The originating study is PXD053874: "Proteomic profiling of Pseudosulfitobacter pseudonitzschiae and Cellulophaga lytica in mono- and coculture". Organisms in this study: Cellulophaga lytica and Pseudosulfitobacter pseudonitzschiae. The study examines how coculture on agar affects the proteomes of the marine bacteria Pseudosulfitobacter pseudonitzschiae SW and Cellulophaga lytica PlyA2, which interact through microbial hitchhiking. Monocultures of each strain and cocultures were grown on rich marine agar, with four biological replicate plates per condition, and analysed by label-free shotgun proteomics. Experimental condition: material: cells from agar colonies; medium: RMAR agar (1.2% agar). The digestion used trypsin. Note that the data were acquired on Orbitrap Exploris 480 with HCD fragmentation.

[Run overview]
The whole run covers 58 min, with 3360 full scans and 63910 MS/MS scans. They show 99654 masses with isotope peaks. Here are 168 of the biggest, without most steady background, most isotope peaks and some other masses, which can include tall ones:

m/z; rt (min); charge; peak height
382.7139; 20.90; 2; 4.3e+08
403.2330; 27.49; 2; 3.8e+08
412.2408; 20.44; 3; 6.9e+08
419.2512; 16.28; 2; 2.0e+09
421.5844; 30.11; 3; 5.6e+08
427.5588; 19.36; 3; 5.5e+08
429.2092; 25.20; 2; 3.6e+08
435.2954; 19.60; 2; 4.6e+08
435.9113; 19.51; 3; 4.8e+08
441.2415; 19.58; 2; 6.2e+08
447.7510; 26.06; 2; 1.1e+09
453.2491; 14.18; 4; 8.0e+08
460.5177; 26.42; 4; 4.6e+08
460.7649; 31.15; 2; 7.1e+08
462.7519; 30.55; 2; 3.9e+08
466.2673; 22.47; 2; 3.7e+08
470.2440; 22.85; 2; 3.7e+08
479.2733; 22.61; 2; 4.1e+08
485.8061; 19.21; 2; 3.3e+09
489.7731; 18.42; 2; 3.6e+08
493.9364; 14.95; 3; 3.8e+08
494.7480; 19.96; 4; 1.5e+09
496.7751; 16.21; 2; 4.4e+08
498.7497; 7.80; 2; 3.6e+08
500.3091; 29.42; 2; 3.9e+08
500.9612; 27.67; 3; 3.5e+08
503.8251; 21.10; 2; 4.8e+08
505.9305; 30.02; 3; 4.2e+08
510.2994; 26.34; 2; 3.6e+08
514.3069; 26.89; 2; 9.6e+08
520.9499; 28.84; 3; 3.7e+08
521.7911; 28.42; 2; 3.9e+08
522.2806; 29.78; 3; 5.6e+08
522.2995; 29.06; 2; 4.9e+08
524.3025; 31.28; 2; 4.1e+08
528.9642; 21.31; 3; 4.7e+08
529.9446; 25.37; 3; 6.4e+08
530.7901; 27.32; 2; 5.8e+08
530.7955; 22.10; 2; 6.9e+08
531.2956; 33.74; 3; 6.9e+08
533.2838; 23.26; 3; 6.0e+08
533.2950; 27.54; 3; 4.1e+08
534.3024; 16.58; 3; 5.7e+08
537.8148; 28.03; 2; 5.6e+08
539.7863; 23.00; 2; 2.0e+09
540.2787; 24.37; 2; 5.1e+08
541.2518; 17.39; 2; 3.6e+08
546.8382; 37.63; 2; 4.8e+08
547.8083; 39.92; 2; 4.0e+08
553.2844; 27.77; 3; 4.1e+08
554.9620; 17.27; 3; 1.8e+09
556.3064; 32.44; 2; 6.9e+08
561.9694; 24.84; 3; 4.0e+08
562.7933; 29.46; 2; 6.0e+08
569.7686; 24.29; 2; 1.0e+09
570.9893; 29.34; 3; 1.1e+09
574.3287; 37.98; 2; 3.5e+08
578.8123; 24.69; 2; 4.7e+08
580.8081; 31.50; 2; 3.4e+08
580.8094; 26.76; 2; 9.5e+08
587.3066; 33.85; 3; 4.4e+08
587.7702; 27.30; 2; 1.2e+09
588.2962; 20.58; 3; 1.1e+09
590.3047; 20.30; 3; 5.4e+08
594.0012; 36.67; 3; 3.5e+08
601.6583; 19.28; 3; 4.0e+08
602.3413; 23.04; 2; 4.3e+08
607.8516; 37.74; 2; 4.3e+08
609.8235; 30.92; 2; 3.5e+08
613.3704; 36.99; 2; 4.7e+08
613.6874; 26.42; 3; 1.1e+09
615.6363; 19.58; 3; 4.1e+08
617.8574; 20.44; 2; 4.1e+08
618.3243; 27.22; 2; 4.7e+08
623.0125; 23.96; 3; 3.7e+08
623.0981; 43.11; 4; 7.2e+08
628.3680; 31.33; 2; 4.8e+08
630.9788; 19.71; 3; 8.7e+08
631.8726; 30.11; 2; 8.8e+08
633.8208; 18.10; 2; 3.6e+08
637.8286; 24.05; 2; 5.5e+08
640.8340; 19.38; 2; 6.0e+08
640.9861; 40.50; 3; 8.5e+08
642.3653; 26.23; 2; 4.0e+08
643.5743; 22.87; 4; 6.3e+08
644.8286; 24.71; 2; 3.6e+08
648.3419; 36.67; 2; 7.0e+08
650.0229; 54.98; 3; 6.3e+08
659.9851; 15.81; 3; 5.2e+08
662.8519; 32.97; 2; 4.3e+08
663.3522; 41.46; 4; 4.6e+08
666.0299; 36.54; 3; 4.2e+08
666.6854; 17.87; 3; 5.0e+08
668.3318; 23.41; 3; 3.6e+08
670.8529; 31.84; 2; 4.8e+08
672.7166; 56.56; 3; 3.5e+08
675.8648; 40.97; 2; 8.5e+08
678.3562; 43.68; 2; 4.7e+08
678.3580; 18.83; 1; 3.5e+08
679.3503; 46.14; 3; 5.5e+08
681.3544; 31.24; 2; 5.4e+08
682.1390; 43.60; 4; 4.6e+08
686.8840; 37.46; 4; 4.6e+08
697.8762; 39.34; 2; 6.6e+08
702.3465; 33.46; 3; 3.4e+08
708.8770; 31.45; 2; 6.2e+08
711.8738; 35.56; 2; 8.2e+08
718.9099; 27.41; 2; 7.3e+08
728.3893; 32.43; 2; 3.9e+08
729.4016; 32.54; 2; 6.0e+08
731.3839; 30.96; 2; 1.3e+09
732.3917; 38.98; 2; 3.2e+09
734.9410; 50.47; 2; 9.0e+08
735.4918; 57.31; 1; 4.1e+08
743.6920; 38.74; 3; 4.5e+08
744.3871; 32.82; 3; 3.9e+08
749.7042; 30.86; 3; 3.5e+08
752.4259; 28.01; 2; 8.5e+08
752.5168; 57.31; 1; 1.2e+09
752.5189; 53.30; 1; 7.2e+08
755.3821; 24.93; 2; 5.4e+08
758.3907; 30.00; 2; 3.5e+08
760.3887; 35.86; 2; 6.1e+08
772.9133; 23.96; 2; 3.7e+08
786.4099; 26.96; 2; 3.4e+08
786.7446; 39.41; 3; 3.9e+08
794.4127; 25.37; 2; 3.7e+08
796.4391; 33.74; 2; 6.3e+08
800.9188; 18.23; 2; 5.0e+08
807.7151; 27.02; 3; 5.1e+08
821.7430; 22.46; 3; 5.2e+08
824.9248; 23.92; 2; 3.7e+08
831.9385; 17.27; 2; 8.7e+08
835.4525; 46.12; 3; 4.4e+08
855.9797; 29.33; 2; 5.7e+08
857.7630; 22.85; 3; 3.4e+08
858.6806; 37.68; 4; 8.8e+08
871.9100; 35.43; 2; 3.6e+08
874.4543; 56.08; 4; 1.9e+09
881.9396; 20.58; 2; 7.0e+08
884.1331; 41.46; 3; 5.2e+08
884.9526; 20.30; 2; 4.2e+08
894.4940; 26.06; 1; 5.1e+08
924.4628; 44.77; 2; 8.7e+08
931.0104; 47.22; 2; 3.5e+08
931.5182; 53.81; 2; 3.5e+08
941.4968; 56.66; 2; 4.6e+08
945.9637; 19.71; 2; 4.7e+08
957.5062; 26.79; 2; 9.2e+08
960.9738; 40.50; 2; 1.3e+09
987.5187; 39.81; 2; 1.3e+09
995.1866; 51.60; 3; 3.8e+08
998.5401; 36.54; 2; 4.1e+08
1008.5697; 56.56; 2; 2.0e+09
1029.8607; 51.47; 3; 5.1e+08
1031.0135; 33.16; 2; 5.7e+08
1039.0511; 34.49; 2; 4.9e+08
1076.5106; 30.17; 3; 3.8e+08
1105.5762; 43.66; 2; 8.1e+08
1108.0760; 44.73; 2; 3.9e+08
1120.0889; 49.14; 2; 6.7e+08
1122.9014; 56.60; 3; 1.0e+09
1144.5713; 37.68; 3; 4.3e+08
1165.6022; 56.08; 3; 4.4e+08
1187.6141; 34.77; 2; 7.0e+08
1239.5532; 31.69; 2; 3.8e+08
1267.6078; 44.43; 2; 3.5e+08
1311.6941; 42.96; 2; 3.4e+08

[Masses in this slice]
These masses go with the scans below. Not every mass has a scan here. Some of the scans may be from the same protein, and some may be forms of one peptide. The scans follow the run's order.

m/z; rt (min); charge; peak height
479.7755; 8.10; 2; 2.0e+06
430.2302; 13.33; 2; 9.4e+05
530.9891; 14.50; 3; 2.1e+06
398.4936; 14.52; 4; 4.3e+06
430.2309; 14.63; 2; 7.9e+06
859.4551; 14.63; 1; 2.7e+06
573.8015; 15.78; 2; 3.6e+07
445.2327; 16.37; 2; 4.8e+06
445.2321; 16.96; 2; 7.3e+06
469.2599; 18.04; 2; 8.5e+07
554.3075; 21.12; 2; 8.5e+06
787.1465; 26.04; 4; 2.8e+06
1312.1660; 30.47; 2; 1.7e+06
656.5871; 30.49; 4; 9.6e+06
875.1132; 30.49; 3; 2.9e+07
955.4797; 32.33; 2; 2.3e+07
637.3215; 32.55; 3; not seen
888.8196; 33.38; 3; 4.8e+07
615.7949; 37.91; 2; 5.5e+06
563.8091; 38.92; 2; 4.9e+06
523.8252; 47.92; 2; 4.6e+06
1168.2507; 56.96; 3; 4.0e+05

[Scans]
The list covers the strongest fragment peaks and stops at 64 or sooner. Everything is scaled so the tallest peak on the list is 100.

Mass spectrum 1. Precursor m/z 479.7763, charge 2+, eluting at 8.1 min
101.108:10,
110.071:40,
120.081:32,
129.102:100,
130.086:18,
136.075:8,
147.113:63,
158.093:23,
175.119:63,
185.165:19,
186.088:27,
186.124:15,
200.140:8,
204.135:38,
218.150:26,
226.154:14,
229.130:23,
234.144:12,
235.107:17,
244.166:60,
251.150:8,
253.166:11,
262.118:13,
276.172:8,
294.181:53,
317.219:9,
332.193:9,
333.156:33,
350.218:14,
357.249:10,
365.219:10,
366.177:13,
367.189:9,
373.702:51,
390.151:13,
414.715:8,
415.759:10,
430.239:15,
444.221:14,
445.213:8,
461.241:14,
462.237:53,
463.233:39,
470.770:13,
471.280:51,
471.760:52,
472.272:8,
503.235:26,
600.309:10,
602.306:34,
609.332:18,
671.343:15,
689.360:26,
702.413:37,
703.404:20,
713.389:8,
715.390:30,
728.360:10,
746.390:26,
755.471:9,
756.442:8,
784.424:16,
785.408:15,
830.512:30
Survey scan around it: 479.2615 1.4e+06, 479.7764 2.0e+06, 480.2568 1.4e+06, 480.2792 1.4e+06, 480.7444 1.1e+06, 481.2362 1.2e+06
Annotated peaks:
175.119	y1
689.360	y6
158.093	y1-NH3
784.424	b7
671.343	b6
470.770	precursor-H2O++
253.166	b2-NH3
600.309	b5
414.715	y7-NH3++
Best hit: LRSNEAIR
Estimated probability: 0.25
Runners-up: KEADRALR [0.20]; none of these [0.55]
Different peptides fit this precursor.
Probably co-isolated: KKGNTLLGK [z=2] - y1 147.113, y2 204.135, y3 317.219, y7 702.413, b7 755.471, y8 830.512

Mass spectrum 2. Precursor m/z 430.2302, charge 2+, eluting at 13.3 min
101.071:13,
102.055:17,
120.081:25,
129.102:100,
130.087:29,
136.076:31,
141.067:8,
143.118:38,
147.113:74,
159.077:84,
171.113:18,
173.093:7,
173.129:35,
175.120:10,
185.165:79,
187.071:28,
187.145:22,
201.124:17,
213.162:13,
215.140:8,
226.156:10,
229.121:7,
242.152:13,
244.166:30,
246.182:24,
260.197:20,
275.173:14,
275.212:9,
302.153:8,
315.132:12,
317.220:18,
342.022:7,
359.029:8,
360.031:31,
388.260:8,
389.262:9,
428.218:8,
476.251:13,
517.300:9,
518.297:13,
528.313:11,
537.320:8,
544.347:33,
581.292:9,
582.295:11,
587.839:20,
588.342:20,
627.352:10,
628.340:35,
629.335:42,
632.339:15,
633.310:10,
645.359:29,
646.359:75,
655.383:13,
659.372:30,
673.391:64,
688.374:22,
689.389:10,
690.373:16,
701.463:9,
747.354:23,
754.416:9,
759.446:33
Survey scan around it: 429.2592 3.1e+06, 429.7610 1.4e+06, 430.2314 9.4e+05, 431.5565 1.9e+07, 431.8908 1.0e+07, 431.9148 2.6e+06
Annotated peaks:
129.102	y1-H2O
159.077	a2
147.113	y1
673.391	y6
544.347	y5
130.087	y1-NH3
187.071	b2
246.182	y2
102.055	imm E
655.383	y6-H2O
315.132	int. AEN
Best hit: DAENALVK
Estimated probability: 0.95
From: Serine hydroxymethyltransferase (glyA, F0R9X8)

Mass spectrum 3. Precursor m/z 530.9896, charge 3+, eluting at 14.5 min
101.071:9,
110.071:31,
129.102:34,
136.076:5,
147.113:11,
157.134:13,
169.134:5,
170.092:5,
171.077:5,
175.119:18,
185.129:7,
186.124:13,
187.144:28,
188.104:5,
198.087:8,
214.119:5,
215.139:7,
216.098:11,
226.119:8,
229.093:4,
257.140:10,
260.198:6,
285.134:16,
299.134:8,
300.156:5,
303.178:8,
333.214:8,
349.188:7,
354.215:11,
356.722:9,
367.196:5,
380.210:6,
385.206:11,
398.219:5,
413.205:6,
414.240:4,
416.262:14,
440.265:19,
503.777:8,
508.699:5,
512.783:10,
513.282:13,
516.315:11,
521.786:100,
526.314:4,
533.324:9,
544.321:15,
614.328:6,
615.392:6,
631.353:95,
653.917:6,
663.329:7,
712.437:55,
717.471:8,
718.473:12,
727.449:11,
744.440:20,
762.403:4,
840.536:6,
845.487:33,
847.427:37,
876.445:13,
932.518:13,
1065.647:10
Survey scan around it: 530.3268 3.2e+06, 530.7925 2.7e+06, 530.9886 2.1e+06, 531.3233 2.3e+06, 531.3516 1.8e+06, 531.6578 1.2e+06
Annotated peaks:
712.437	y6
110.071	imm H
440.265	b7++
175.119	y1
285.134	b2
516.315	y4
727.449	y12++
354.215	int. KPQ
257.140	a2
1065.647	y9
533.324	y9++
356.722	y6++
101.071	imm Q
303.178	b5-H2O++
653.917	y11++
380.210	b3-H2O
840.536	y7
398.219	b3
526.314	b4
Best hit: HFLKPQKPVVIER
Estimated probability: 0.99
From: Transcription factor jumonji jmjC domain-containing protein (Celly_1031, F0REQ5)
Probably co-isolated: QSTISQLQR [z=2] - b2 216.098, y3 416.262, y4 544.321, y5 631.353, y6 744.440, y7 845.487, y8 932.518

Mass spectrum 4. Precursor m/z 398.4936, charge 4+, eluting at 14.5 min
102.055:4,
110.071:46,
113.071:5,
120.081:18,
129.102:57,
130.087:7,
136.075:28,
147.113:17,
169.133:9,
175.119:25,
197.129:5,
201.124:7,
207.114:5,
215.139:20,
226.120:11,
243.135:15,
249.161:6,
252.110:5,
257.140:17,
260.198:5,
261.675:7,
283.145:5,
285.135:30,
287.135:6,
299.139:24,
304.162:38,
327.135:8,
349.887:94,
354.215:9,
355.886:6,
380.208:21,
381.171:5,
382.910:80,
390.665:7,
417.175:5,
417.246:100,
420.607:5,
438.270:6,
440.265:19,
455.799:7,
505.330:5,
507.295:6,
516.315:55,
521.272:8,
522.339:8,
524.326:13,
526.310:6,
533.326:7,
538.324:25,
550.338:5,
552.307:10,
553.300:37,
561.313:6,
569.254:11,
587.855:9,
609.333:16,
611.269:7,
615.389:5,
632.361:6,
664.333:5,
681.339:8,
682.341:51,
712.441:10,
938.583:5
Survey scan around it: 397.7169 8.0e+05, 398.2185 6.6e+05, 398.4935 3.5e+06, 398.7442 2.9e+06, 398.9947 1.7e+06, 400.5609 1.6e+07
The same neutral mass as scan 3, at another charge and at about the same time. Shared peaks include scan 3's b2, b4, b7++, y1, y4, y6 and y9++.
Annotated peaks:
417.246	y3
516.315	y4
110.071	imm H
304.162	y2
285.135	b2
175.119	y1
538.324	b9++
380.208	b3-H2O
215.139	int. IE-CO
440.265	b7++
120.081	imm F
257.140	a2
243.135	int. IE
226.120	int. PQ
712.441	y6
587.855	b10++
169.133	int. PV-CO
354.215	int. KPQ
533.326	y9++
355.886	y9+++
287.135	y2-NH3
526.310	b4
615.389	y5
197.129	int. PV
550.338	int. PQKPV
102.055	imm E
Best hit: HFLKPQKPVVIER
Estimated probability: 0.99
From: Transcription factor jumonji jmjC domain-containing protein (Celly_1031, F0REQ5)

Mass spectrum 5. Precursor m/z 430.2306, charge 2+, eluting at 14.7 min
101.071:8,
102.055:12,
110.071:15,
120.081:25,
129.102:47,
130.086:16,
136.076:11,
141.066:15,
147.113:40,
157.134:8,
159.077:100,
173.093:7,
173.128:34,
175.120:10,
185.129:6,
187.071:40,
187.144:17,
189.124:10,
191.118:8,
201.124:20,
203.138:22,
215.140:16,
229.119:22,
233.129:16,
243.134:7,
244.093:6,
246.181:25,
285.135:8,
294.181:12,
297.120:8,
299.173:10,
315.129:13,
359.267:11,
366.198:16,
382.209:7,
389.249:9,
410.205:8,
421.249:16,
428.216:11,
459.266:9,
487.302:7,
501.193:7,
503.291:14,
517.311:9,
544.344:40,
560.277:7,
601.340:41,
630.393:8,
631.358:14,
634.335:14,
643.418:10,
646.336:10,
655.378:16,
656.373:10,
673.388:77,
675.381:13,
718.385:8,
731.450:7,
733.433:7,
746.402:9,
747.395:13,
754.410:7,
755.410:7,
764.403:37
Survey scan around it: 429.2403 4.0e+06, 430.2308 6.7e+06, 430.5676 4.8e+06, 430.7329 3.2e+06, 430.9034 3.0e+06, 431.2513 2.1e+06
Same precursor as scan 2. The peaks in common include that scan's b2, y1, y2, y5 and y6.
Annotated peaks:
159.077	a2
673.388	y6
129.102	y1-H2O
187.071	b2
147.113	y1
544.344	y5
246.181	y2
655.378	y6-H2O
130.086	y1-NH3
315.129	int. AEN
102.055	imm E
428.216	int. ENAL
359.267	y3
299.173	int. NAL
297.120	int. AEN-H2O
501.193	b5
Best hit: DAENALVK
Estimated probability: 0.98
From: Serine hydroxymethyltransferase (glyA, F0R9X8)

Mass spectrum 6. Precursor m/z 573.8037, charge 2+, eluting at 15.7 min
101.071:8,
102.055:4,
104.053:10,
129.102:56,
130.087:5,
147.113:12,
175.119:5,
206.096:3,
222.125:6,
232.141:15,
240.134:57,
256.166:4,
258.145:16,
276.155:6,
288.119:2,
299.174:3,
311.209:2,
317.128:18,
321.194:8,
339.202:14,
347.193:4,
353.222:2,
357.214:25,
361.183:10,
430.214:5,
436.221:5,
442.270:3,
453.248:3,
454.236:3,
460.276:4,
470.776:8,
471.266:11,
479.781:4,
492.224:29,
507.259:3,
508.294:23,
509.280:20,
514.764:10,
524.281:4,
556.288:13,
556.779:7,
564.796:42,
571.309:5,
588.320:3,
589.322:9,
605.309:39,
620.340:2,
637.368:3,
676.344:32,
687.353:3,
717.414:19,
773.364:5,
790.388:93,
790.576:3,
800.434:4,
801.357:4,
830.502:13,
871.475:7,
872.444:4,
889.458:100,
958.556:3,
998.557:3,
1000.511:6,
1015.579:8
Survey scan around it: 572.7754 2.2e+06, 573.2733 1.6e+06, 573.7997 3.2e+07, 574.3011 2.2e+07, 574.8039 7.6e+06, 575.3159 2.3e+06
Annotated peaks:
889.458	y8
790.388	y7
240.134	b2-H2O
564.796	precursor-H2O++
605.309	y5
676.344	y6
492.224	y4
357.214	b3
509.280	y9++
258.145	b2
232.141	y2
339.202	b3-H2O
361.183	y3
104.053	imm M
430.214	int. NALM
773.364	y7-NH3
175.119	y1
102.055	a1
524.281	b5-H2O
637.368	b6-H2O
453.248	b4-H2O
299.174	int. NAL
Best hit: EKVNALMEGR
Estimated probability: 0.99
From: Serine hydroxymethyltransferase (glyA, F0R9X8)

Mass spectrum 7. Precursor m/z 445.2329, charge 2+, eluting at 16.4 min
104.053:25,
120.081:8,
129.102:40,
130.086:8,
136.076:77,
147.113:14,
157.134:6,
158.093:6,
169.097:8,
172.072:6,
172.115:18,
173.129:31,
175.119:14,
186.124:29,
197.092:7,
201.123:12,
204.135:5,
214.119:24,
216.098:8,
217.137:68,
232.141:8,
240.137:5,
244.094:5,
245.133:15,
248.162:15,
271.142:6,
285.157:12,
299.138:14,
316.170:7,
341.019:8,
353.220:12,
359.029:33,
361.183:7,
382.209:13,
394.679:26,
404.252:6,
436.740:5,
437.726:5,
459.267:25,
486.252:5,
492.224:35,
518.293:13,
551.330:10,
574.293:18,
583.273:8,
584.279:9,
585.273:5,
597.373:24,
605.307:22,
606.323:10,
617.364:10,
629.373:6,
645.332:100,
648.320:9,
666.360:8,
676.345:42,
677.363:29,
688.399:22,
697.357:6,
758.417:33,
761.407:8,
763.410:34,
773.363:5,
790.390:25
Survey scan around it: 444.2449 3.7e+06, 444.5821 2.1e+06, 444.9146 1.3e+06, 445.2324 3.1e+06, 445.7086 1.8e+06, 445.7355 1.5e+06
Compared with scan 6, the neutral mass is about 257.14 Da lighter. The peaks in common include scan 6's y1, y2, y3, y4, y5, y6 and y7.
Annotated peaks:
676.345	y6
492.224	y4
186.124	a2
104.053	imm M
790.390	y7
214.119	b2
605.307	y5
175.119	y1
285.157	b3
232.141	y2
197.092	b2-NH3
361.183	y3
316.170	int. ALM
158.093	y1-NH3
773.363	y7-NH3
Best hit: VNALMEGR
Estimated probability: 0.99
From: Serine hydroxymethyltransferase (glyA, F0R9X8)

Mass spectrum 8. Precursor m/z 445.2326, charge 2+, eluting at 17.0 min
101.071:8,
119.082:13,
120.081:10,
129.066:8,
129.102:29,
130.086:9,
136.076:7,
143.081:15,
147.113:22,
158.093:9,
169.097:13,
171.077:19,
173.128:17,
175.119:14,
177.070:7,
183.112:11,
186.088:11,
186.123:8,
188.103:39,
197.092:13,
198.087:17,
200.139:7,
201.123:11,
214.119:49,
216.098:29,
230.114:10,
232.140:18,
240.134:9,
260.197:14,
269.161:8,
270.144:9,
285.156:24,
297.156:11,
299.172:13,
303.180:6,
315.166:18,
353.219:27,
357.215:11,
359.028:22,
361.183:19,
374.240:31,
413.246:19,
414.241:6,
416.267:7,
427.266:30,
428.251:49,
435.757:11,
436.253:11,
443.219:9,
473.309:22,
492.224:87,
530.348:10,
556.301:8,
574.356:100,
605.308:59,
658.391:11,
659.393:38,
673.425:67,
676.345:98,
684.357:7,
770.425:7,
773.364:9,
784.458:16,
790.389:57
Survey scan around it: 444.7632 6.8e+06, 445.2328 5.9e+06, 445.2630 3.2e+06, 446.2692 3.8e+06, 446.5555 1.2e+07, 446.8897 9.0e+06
Same precursor as scan 7. Shared peaks include that scan's b3, y1, y2, y3, y4, y5, y6 and y7.
Annotated peaks:
676.345	y6
492.224	y4
605.308	y5
790.389	y7
214.119	b2
285.156	b3
361.183	y3
232.140	y2
175.119	y1
197.092	b2-NH3
299.172	int. NAL
773.364	y7-NH3
158.093	y1-NH3
186.123	a2
Best hit: VNALMEGR
Estimated probability: 0.99
From: Serine hydroxymethyltransferase (glyA, F0R9X8)
Probably co-isolated: NTVTVNLK [z=2] - y1 147.113, b2 216.098, y2 260.197, b3 315.166, y3 374.240, y4 473.309, y5 574.356, y6 673.425

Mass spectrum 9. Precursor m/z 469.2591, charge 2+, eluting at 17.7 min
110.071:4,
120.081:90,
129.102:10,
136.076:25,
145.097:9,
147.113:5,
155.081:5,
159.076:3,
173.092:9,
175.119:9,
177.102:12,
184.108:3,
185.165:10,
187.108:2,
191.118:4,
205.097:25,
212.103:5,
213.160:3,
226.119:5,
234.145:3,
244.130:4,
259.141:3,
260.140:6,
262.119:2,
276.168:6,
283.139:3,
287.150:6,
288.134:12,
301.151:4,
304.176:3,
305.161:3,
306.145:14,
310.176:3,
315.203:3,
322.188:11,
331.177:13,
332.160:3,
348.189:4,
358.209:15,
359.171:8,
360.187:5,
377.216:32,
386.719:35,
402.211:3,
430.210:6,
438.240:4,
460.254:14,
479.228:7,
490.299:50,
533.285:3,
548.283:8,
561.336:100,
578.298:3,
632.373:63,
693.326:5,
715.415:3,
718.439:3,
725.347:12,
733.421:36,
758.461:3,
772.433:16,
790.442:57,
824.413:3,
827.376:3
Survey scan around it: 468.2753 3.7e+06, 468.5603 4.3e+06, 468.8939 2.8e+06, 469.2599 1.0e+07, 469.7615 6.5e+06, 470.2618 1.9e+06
Annotated peaks:
561.336	y5
120.081	imm F
632.373	y6
790.442	y8
490.299	y4
733.421	y7
386.719	y8-H2O++
377.216	y3
205.097	b2
772.433	y8-H2O
358.209	y7-H2O++
306.145	b3
460.254	precursor-H2O++
288.134	b3-H2O
177.102	a2
175.119	y1
145.097	int. TA-CO
173.092	int. TA
359.171	b4-H2O
430.210	b5-H2O
276.168	y2
155.081	int. TA-H2O
226.119	int. TAA-H2O
360.187	y3-NH3
244.130	int. TAA
301.151	int. GTAA
159.076	int. GT
715.415	y7-H2O
259.141	y2-NH3
Best hit: FGTAAITTR
Estimated probability: 0.99
From: Serine hydroxymethyltransferase (glyA, F0R9X8)
Probably co-isolated: KAYGGAYDVMNSK [z=3] - y1 147.113, y2 234.145, y3 348.189, y4 479.228, b6 548.283, y5 578.298, y6 693.326

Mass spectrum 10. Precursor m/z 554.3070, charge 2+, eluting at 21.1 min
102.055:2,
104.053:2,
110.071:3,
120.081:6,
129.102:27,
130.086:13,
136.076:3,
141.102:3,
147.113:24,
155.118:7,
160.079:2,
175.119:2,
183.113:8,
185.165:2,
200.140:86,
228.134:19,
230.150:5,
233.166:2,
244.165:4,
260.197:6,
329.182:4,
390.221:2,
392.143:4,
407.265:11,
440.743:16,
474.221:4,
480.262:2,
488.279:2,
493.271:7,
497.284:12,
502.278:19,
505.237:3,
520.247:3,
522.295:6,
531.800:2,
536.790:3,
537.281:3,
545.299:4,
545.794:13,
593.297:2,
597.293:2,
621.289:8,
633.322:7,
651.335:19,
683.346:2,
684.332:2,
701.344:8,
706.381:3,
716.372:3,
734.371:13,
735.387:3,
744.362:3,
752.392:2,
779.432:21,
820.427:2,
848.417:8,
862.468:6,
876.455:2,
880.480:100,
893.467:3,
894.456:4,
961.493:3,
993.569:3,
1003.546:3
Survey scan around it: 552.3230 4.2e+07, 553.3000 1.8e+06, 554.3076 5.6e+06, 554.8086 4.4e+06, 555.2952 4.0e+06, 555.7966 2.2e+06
Annotated peaks:
880.480	y7
200.140	a2
129.102	y1-H2O
147.113	y1
779.432	y6
228.134	b2
651.335	y5
440.743	y7++
545.794	precursor-NH3++
130.086	y1-NH3
497.284	y8++
407.265	y3
701.344	b6
848.417	b7
633.322	y5-H2O
260.197	y2
522.295	y4
120.081	imm F
862.468	y7-H2O
230.150	int. TK
329.182	b3
474.221	int. TKED
545.299	precursor-H2O++
392.143	int. EDF
961.493	b8
993.569	y8
390.221	y6++
102.055	imm E
488.279	y8-H2O++
Best hit: NITKEDFLK
Estimated probability: 0.99
From: Transcription factor jumonji jmjC domain-containing protein (Celly_1031, F0REQ5)

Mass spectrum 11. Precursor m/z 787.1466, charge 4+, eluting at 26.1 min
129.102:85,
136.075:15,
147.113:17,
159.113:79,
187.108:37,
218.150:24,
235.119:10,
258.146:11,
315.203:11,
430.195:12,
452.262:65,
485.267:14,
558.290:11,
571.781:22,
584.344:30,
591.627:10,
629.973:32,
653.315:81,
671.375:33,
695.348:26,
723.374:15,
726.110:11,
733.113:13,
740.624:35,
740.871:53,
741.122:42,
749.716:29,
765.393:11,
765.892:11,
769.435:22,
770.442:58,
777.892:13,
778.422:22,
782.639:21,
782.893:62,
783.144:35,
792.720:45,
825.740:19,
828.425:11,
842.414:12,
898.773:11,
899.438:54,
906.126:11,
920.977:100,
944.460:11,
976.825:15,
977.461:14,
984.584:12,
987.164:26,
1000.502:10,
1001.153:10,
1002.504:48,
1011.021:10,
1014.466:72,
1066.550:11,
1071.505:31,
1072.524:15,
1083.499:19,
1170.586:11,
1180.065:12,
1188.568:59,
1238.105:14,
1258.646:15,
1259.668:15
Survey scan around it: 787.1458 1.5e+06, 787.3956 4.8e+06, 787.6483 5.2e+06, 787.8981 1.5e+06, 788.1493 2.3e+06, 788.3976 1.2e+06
Annotated peaks:
920.977	b17++
129.102	y1-H2O
653.315	y11++
159.113	a2
1014.466	y9
452.262	y4
782.893	precursor-NH3++++
1188.568	y20++
770.442	b8
899.438	y8
740.871	y26++++ iso1
1002.504	b18++
792.720	y20+++
741.122	y26++++ iso2
187.108	b2
783.144	precursor-NH3++++ iso1
740.624	y26++++
671.375	b7
629.973	y16+++
749.716	b20+++
695.348	y6
987.164	y26+++
218.150	y2
571.781	y10++
782.639	precursor-H2O++++
1083.499	y18++
825.740	y21+++
147.113	y1
976.825	b26+++
136.075	imm Y
1238.105	y21++
842.414	y7
430.195	b5
1180.065	y20-NH3++
906.126	y23+++
1066.550	b19++
898.773	b24+++
944.460	y16++
765.892	b14++ iso1
558.290	b6
258.146	b3
765.393	b14++
1000.502	b27+++
235.119	int. PH
591.627	y15+++
Best hit: SVAGDKIVPLYDDRPVDYKDGFNEPHAK
Estimated probability: 0.99
From: Transcription factor jumonji jmjC domain-containing protein (Celly_1031, F0REQ5)

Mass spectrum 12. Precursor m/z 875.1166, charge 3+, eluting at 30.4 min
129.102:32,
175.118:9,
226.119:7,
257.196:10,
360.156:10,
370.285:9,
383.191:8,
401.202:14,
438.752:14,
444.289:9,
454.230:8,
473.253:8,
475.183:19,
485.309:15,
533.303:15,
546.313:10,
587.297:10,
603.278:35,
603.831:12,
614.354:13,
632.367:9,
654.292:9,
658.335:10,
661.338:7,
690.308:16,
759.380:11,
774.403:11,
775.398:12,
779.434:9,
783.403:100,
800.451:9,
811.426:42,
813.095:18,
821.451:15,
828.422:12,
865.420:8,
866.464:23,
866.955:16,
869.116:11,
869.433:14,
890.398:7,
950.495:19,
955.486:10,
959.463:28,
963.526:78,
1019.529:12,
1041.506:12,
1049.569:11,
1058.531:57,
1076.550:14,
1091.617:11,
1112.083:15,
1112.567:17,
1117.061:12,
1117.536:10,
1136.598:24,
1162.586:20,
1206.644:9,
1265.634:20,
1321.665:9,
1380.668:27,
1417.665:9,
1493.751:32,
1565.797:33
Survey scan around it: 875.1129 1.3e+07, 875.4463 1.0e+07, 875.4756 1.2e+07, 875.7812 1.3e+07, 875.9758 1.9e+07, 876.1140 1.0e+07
Annotated peaks:
783.403	y14++
963.526	y9
1058.531	b10
603.278	int. PFDDK
1565.797	y14
959.463	b9
1162.586	y21++
475.183	int. PFDD
813.095	y22+++
690.308	int. PFDDKS
533.303	y5
1112.083	y20++
869.433	precursor-NH3+++
1076.550	y19++
438.752	y8++
401.202	b4
614.354	y6-H2O
1041.506	b10-NH3
775.398	y21+++
828.422	b8
1019.529	y18++
603.831	y11++
774.403	y14-H2O++
1091.617	y10
869.116	precursor-H2O+++
360.156	int. PFD
546.313	y10++
955.486	y17++
632.367	y6
1321.665	y12
779.434	y7
175.118	y1
1206.644	y11
1417.665	b13
454.230	b5-H2O
473.253	y9-H2O++
383.191	b4-H2O
865.420	b16-H2O++
661.338	y12++
Best hit: ADITANKNMVPFDDKSPFVTSGIR
Estimated probability: 0.99
From: Serine hydroxymethyltransferase (glyA, F0R9X8)

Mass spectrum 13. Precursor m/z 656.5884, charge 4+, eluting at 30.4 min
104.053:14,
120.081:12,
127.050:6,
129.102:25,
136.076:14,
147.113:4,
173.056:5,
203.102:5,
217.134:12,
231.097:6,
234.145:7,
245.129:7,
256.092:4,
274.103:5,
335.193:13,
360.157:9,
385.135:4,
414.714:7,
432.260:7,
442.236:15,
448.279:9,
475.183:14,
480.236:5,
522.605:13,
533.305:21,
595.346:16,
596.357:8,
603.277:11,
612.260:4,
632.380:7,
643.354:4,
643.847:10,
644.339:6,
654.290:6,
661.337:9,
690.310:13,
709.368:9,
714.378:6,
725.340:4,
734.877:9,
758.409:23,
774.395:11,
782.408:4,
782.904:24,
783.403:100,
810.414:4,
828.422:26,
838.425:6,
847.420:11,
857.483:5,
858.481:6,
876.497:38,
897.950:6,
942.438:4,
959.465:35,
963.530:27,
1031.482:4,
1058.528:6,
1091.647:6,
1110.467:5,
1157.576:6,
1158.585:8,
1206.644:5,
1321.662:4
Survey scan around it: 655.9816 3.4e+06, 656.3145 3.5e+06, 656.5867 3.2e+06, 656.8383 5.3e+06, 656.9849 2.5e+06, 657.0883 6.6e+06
Same neutral mass as scan 12, at another charge and at about the same time. Recurring here: that scan's b10, y5, y6, y9, y11, y12, y12++ and y14++.
Annotated peaks:
783.403	y14++
876.497	y8
959.465	b9
963.530	y9
828.422	b8
533.305	y5
104.053	imm M
475.183	int. PFDD
522.605	y14+++
690.310	int. PFDDKS
120.081	imm F
217.134	int. PF-CO
774.395	y14-H2O++
603.277	int. PFDDK
360.157	int. PFD
734.877	y13++
661.337	y12++
414.714	b8++
632.380	y6
432.260	y4
245.129	int. PF
714.378	b7
1058.528	b10
858.481	y8-H2O
1206.644	y11
480.236	b9++
810.414	b8-H2O
1321.662	y12
942.438	b9-NH3
Best hit: ADITANKNMVPFDDKSPFVTSGIR
Estimated probability: 0.99
From: Serine hydroxymethyltransferase (glyA, F0R9X8)
Probably co-isolated: GDTEFMKGDQVYFITSK [z=3] - y1 147.113, b2 173.056, y2 234.145, b3 274.103, y3 335.193, y4 448.279, y5 595.346, y6 758.409, y7 857.483

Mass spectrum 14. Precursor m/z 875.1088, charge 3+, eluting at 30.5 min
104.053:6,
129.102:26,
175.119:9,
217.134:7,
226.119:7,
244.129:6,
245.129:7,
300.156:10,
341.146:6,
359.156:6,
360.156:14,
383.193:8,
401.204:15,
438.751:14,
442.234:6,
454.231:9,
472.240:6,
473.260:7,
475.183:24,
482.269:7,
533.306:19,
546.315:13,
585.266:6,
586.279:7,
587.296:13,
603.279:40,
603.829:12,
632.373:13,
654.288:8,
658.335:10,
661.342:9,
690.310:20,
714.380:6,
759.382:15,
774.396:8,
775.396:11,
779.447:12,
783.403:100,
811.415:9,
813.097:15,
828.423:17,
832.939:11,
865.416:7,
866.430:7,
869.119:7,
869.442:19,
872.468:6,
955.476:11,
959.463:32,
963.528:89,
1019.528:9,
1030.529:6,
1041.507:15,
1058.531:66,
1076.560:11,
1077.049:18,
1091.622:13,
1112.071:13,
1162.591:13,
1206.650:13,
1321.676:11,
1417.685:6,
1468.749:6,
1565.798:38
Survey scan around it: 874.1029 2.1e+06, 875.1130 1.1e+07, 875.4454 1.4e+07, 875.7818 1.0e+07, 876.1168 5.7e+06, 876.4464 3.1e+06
Same neutral mass as scan 13, in a different charge state and at about the same time. Shared peaks include scan 13's b10, y5, y6, y9, y11, y12, y12++ and y14++.
Annotated peaks:
783.403	y14++
963.528	y9
1058.531	b10
603.279	int. PFDDK
1565.798	y14
959.463	b9
475.183	int. PFDD
690.310	int. PFDDKS
869.442	precursor-NH3+++
533.306	y5
828.423	b8
1041.507	b10-NH3
401.204	b4
438.751	y8++
360.156	int. PFD
1162.591	y21++
1112.071	y20++
1206.650	y11
1091.622	y10
546.315	y10++
632.373	y6
603.829	y11++
779.447	y7
955.476	y17++
832.939	y15++
1321.676	y12
775.396	y21+++
300.156	b3
175.119	y1
661.342	y12++
1019.528	y18++
454.231	b5-H2O
383.193	b4-H2O
774.396	y14-H2O++
865.416	b16-H2O++
473.260	y9-H2O++
586.279	b6
217.134	int. PF-CO
245.129	int. PF
482.269	y9++
714.380	b7
244.129	int. DK
104.053	imm M
1468.749	y13
359.156	int. DDK
472.240	b5
1417.685	b13
Best hit: ADITANKNMVPFDDKSPFVTSGIR
Estimated probability: 0.90
From: Serine hydroxymethyltransferase (glyA, F0R9X8)

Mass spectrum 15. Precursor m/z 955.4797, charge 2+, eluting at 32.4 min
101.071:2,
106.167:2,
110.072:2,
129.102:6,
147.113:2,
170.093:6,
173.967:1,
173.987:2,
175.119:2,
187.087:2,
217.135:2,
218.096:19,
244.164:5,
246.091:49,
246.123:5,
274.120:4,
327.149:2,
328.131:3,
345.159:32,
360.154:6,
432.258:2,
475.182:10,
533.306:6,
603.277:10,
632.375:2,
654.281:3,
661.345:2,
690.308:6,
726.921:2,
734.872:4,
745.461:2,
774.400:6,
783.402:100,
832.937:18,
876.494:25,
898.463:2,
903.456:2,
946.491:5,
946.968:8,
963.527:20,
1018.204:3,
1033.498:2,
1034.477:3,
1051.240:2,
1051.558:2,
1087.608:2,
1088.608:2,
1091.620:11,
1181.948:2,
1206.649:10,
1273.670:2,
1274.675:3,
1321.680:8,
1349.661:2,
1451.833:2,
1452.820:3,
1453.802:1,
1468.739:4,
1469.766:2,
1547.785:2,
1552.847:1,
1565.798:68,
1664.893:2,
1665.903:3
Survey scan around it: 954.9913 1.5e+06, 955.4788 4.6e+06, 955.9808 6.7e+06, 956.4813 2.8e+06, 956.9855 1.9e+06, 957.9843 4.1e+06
Against scan 14, this peptide measures about 713.36 Da lighter. Recurring here: scan 14's y10, y11, y12, y12++, y13, y14, y14++ and y15++.
Annotated peaks:
783.402	y14++
1565.798	y14
246.091	b2
345.159	b3
876.494	y8
963.527	y9
218.096	a2
832.937	y15++
1091.620	y10
1206.649	y11
475.182	int. PFDD
603.277	int. PFDDK
1321.680	y12
946.968	precursor-NH3++
690.308	int. PFDDKS
360.154	int. PFD
774.400	y14-H2O++
533.306	y5
946.491	y9-NH3
1468.739	y13
734.872	y13++
328.131	b3-NH3
661.345	y12++
898.463	y16++
432.258	y4
1547.785	y14-H2O
175.119	y1
632.375	y6
327.149	b3-H2O
Best hit: NMVPFDDKSPFVTSGIR
Estimated probability: 0.99
From: Serine hydroxymethyltransferase (glyA, F0R9X8)

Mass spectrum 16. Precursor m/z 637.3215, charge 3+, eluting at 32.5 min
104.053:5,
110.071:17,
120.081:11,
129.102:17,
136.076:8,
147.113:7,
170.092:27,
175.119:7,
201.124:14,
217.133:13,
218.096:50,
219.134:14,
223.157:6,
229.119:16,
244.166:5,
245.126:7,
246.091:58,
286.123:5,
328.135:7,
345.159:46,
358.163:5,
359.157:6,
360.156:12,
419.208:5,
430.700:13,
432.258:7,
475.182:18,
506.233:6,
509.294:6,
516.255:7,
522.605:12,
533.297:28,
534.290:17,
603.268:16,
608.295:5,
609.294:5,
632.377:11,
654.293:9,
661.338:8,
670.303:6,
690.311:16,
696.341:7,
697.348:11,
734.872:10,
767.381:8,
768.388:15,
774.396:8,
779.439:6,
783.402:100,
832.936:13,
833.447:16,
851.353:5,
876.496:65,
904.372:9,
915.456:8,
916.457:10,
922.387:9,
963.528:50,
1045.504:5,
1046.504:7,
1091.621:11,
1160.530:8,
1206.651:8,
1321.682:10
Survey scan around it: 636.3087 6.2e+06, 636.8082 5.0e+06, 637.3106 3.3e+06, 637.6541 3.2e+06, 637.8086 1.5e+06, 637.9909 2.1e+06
Same neutral mass as scan 15, in a different charge state and at about the same time. Recurring here: that scan's y9, y10, y11, y12, y12++, y13++, y14++ and y15++.
Annotated peaks:
783.402	y14++
876.496	y8
246.091	b2
963.528	y9
218.096	a2
345.159	b3
533.297	y5
475.182	int. PFDD
690.311	int. PFDDKS
201.124	int. VT
832.936	y15++
522.605	y14+++
360.156	int. PFD
632.377	y6
120.081	imm F
1091.621	y10
734.872	y13++
1321.682	y12
1206.651	y11
774.396	y14-H2O++
661.338	y12++
328.135	b3-NH3
175.119	y1
432.258	y4
359.157	int. DDK
779.439	y7
104.053	imm M
Best hit: NMVPFDDKSPFVTSGIR
Estimated probability: 0.99
From: Serine hydroxymethyltransferase (glyA, F0R9X8)

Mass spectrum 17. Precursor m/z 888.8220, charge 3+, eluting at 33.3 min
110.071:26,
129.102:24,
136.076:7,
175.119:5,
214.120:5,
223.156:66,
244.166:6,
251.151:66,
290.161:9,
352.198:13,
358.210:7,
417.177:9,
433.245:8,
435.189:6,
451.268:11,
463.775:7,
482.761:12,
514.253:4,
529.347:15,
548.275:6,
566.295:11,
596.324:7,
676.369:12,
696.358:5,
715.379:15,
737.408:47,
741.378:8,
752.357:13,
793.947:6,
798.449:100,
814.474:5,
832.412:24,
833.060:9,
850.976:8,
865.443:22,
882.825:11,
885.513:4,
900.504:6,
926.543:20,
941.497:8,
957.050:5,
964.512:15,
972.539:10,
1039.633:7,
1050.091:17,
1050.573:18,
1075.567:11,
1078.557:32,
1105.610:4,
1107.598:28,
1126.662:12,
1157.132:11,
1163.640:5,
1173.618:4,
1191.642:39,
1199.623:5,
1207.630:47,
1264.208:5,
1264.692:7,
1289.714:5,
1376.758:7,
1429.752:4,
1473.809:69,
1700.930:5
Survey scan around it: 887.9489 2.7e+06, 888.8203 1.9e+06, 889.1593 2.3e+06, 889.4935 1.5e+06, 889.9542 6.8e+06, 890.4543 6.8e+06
Annotated peaks: none made
Best hit: unidentified
Seems to contain ions of: HITVNGELVNIPSYSLKPGDVVGVR [z=3] - y1 175.119, b2 251.151, b3 352.198, b4 451.268, y5 529.347, y8 798.449, y9 926.543, y10 1039.633, y11 1126.662, y12 1289.714, y13 1376.758, y14 1473.809, y16 1700.930

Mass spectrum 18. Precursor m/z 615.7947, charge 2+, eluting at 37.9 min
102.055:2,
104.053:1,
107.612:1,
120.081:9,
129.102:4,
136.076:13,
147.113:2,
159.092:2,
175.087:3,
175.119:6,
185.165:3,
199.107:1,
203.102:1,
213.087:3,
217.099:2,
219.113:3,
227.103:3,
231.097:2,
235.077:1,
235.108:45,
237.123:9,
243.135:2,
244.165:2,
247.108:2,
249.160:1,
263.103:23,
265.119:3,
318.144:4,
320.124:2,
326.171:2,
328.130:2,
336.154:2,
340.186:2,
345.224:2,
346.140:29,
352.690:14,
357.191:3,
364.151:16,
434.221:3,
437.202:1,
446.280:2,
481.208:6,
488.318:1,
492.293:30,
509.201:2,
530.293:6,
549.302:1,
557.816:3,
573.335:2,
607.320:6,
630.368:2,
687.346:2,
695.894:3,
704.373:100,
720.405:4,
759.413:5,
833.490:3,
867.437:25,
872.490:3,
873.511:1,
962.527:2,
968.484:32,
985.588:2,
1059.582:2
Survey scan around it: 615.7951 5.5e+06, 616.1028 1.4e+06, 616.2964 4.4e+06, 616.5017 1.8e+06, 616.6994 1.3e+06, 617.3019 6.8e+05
Annotated peaks:
704.373	y6
235.108	a2
968.484	y8
492.293	y4
346.140	b3-H2O
867.437	y7
263.103	b2
364.151	b3
352.690	y6++
136.076	imm Y
237.123	int. TY-CO
120.081	imm F
175.119	y1
607.320	y5
265.119	int. TY
434.221	y7++
213.087	int. PD
687.346	y6-NH3
345.224	y3
247.108	int. TY-H2O
509.201	b4-H2O
320.124	int. DFG
336.154	a3
Best hit: DFTYPDFGLR
Estimated probability: 0.99
From: Transcription factor jumonji jmjC domain-containing protein (Celly_1031, F0REQ5)

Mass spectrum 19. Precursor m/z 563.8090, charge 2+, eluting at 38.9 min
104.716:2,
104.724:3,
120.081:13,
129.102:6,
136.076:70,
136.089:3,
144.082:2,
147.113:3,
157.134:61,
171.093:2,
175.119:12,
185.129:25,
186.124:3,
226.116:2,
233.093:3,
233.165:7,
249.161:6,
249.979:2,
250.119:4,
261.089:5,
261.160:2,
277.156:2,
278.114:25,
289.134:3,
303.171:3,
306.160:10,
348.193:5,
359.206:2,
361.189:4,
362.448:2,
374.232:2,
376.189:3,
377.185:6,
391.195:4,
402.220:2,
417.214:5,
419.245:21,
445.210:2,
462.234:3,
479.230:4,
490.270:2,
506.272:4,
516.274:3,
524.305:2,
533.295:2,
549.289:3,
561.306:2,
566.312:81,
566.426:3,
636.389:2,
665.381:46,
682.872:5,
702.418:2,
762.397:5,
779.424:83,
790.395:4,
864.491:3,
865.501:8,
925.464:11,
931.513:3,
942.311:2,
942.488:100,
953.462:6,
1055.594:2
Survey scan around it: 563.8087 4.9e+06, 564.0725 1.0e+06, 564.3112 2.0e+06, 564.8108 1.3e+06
Annotated peaks:
942.488	y7
779.424	y6
566.312	y4
136.076	imm Y
157.134	a2
665.381	y5
185.129	b2
278.114	int. YN
419.245	y3
120.081	imm F
175.119	y1
925.464	y7-NH3
306.160	y2
233.165	int. FI-CO
377.185	int. YNV
249.161	int. LY-CO
762.397	y6-NH3
348.193	b3
391.195	int. LYN
250.119	int. YN-CO
361.189	int. NVF
289.134	y2-NH3
549.289	y4-NH3
462.234	b4
445.210	b4-NH3
402.220	y3-NH3
561.306	b5
261.160	int. FI
277.156	int. LY
490.270	int. LYNV
Best hit: ALYNVFIMR
Estimated probability: 0.99
From: Transcription factor jumonji jmjC domain-containing protein (Celly_1031, F0REQ5)

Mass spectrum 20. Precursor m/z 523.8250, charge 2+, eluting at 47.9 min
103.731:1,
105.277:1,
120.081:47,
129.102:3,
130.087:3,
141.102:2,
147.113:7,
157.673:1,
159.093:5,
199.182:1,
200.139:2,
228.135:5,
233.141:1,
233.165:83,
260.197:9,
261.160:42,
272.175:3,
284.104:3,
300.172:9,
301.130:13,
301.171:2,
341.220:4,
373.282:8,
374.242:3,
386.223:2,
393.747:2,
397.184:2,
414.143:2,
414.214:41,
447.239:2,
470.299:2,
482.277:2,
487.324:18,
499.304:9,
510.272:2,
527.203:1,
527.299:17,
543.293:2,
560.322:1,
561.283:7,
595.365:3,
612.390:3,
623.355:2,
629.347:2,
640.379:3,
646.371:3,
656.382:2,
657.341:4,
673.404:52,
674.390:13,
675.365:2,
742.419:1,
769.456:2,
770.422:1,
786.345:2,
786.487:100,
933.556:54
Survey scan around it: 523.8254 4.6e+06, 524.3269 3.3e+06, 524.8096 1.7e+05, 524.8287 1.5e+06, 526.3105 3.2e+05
Annotated peaks:
786.487	y6
233.165	a2
933.556	y7
673.404	y5
120.081	imm F
261.160	b2
414.214	int. LWN
487.324	y4
527.299	int. LWNI
301.130	int. WN
300.172	int. LW
260.197	y2
373.282	y3
147.113	y1
561.283	int. FLWN
159.093	imm W
228.135	int. NI
657.341	b5-NH3
341.220	int. NIL
129.102	y1-H2O
374.242	b3
130.087	y1-NH3
272.175	int. LW-CO
470.299	y4-NH3
656.382	y5-NH3
447.239	int. FLW
200.139	int. NI-CO
393.747	y6++
769.456	y6-NH3
770.422	b6-NH3
560.322	b4
Best hit: IFLWNILK
Estimated probability: 0.99
From: Transcription factor jumonji jmjC domain-containing protein (Celly_1031, F0REQ5)

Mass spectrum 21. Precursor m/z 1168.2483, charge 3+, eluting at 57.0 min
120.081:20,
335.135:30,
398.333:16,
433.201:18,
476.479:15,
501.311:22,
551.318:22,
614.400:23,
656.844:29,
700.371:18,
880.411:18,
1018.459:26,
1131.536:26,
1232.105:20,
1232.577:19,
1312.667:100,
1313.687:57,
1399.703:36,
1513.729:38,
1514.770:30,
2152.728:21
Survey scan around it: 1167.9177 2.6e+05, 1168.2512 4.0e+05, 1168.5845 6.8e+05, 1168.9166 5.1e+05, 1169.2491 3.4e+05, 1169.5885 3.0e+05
Annotated peaks:
1312.667	y11
1513.729	y13
1399.703	y12
656.844	y11++
1018.459	b9
1131.536	b10
614.400	y5
501.311	y4
120.081	imm F
700.371	y12++
880.411	b16-H2O++
Best hit: GLKEDDMQTIVDFVDAVINSPEDEEVILNVR
Estimated probability: 0.60
Runners-up: none of these [0.40]
From: Serine hydroxymethyltransferase (glyA, F0R9X8), if the peptide is right

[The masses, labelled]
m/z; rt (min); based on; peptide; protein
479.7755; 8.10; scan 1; LRSNEAIR (only a guess); -
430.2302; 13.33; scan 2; DAENALVK; glyA
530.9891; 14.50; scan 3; HFLKPQKPVVIER; Transcription factor jumonji jmjC domain-containing protein (F0REQ5)
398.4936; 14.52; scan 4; HFLKPQKPVVIER; Transcription factor jumonji jmjC domain-containing protein (F0REQ5)
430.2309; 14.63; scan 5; DAENALVK; glyA
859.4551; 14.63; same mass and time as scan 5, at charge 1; DAENALVK; glyA
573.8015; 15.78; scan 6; EKVNALMEGR; glyA
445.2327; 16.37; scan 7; VNALMEGR; glyA
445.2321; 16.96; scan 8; VNALMEGR; glyA
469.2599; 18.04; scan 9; FGTAAITTR; glyA
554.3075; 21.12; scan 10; NITKEDFLK; Transcription factor jumonji jmjC domain-containing protein (F0REQ5)
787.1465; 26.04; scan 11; SVAGDKIVPLYDDRPVDYKDGFNEPHAK; Transcription factor jumonji jmjC domain-containing protein (F0REQ5)
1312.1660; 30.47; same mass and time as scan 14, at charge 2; ADITANKNMVPFDDKSPFVTSGIR; glyA
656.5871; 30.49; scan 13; ADITANKNMVPFDDKSPFVTSGIR; glyA
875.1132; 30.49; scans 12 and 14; ADITANKNMVPFDDKSPFVTSGIR; glyA
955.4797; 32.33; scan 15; NMVPFDDKSPFVTSGIR; glyA
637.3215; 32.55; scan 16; NMVPFDDKSPFVTSGIR; glyA
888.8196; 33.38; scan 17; unlabelled; -
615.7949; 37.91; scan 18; DFTYPDFGLR; Transcription factor jumonji jmjC domain-containing protein (F0REQ5)
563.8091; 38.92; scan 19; ALYNVFIMR; Transcription factor jumonji jmjC domain-containing protein (F0REQ5)
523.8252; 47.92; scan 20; IFLWNILK; Transcription factor jumonji jmjC domain-containing protein (F0REQ5)
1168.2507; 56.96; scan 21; GLKEDDMQTIVDFVDAVINSPEDEEVILNVR (uncertain); glyA, if the peptide is right

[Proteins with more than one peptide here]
- Scans 2, 5, 6, 7, 8, 9, 12, 13, 14, 15 and 16: 6 peptides of Serine hydroxymethyltransferase (glyA, F0R9X8). These scans cover residues 338-378 and 410-419 of its 423 residues. Scan 21 may belong here too.
- Scans 3, 4, 10, 11, 18, 19 and 20: 6 peptides of Transcription factor jumonji jmjC domain-containing protein (Celly_1031, F0REQ5). These scans cover residues 11-32, 50-77, 96-103, 111-120 and 246-254 of its 284 residues.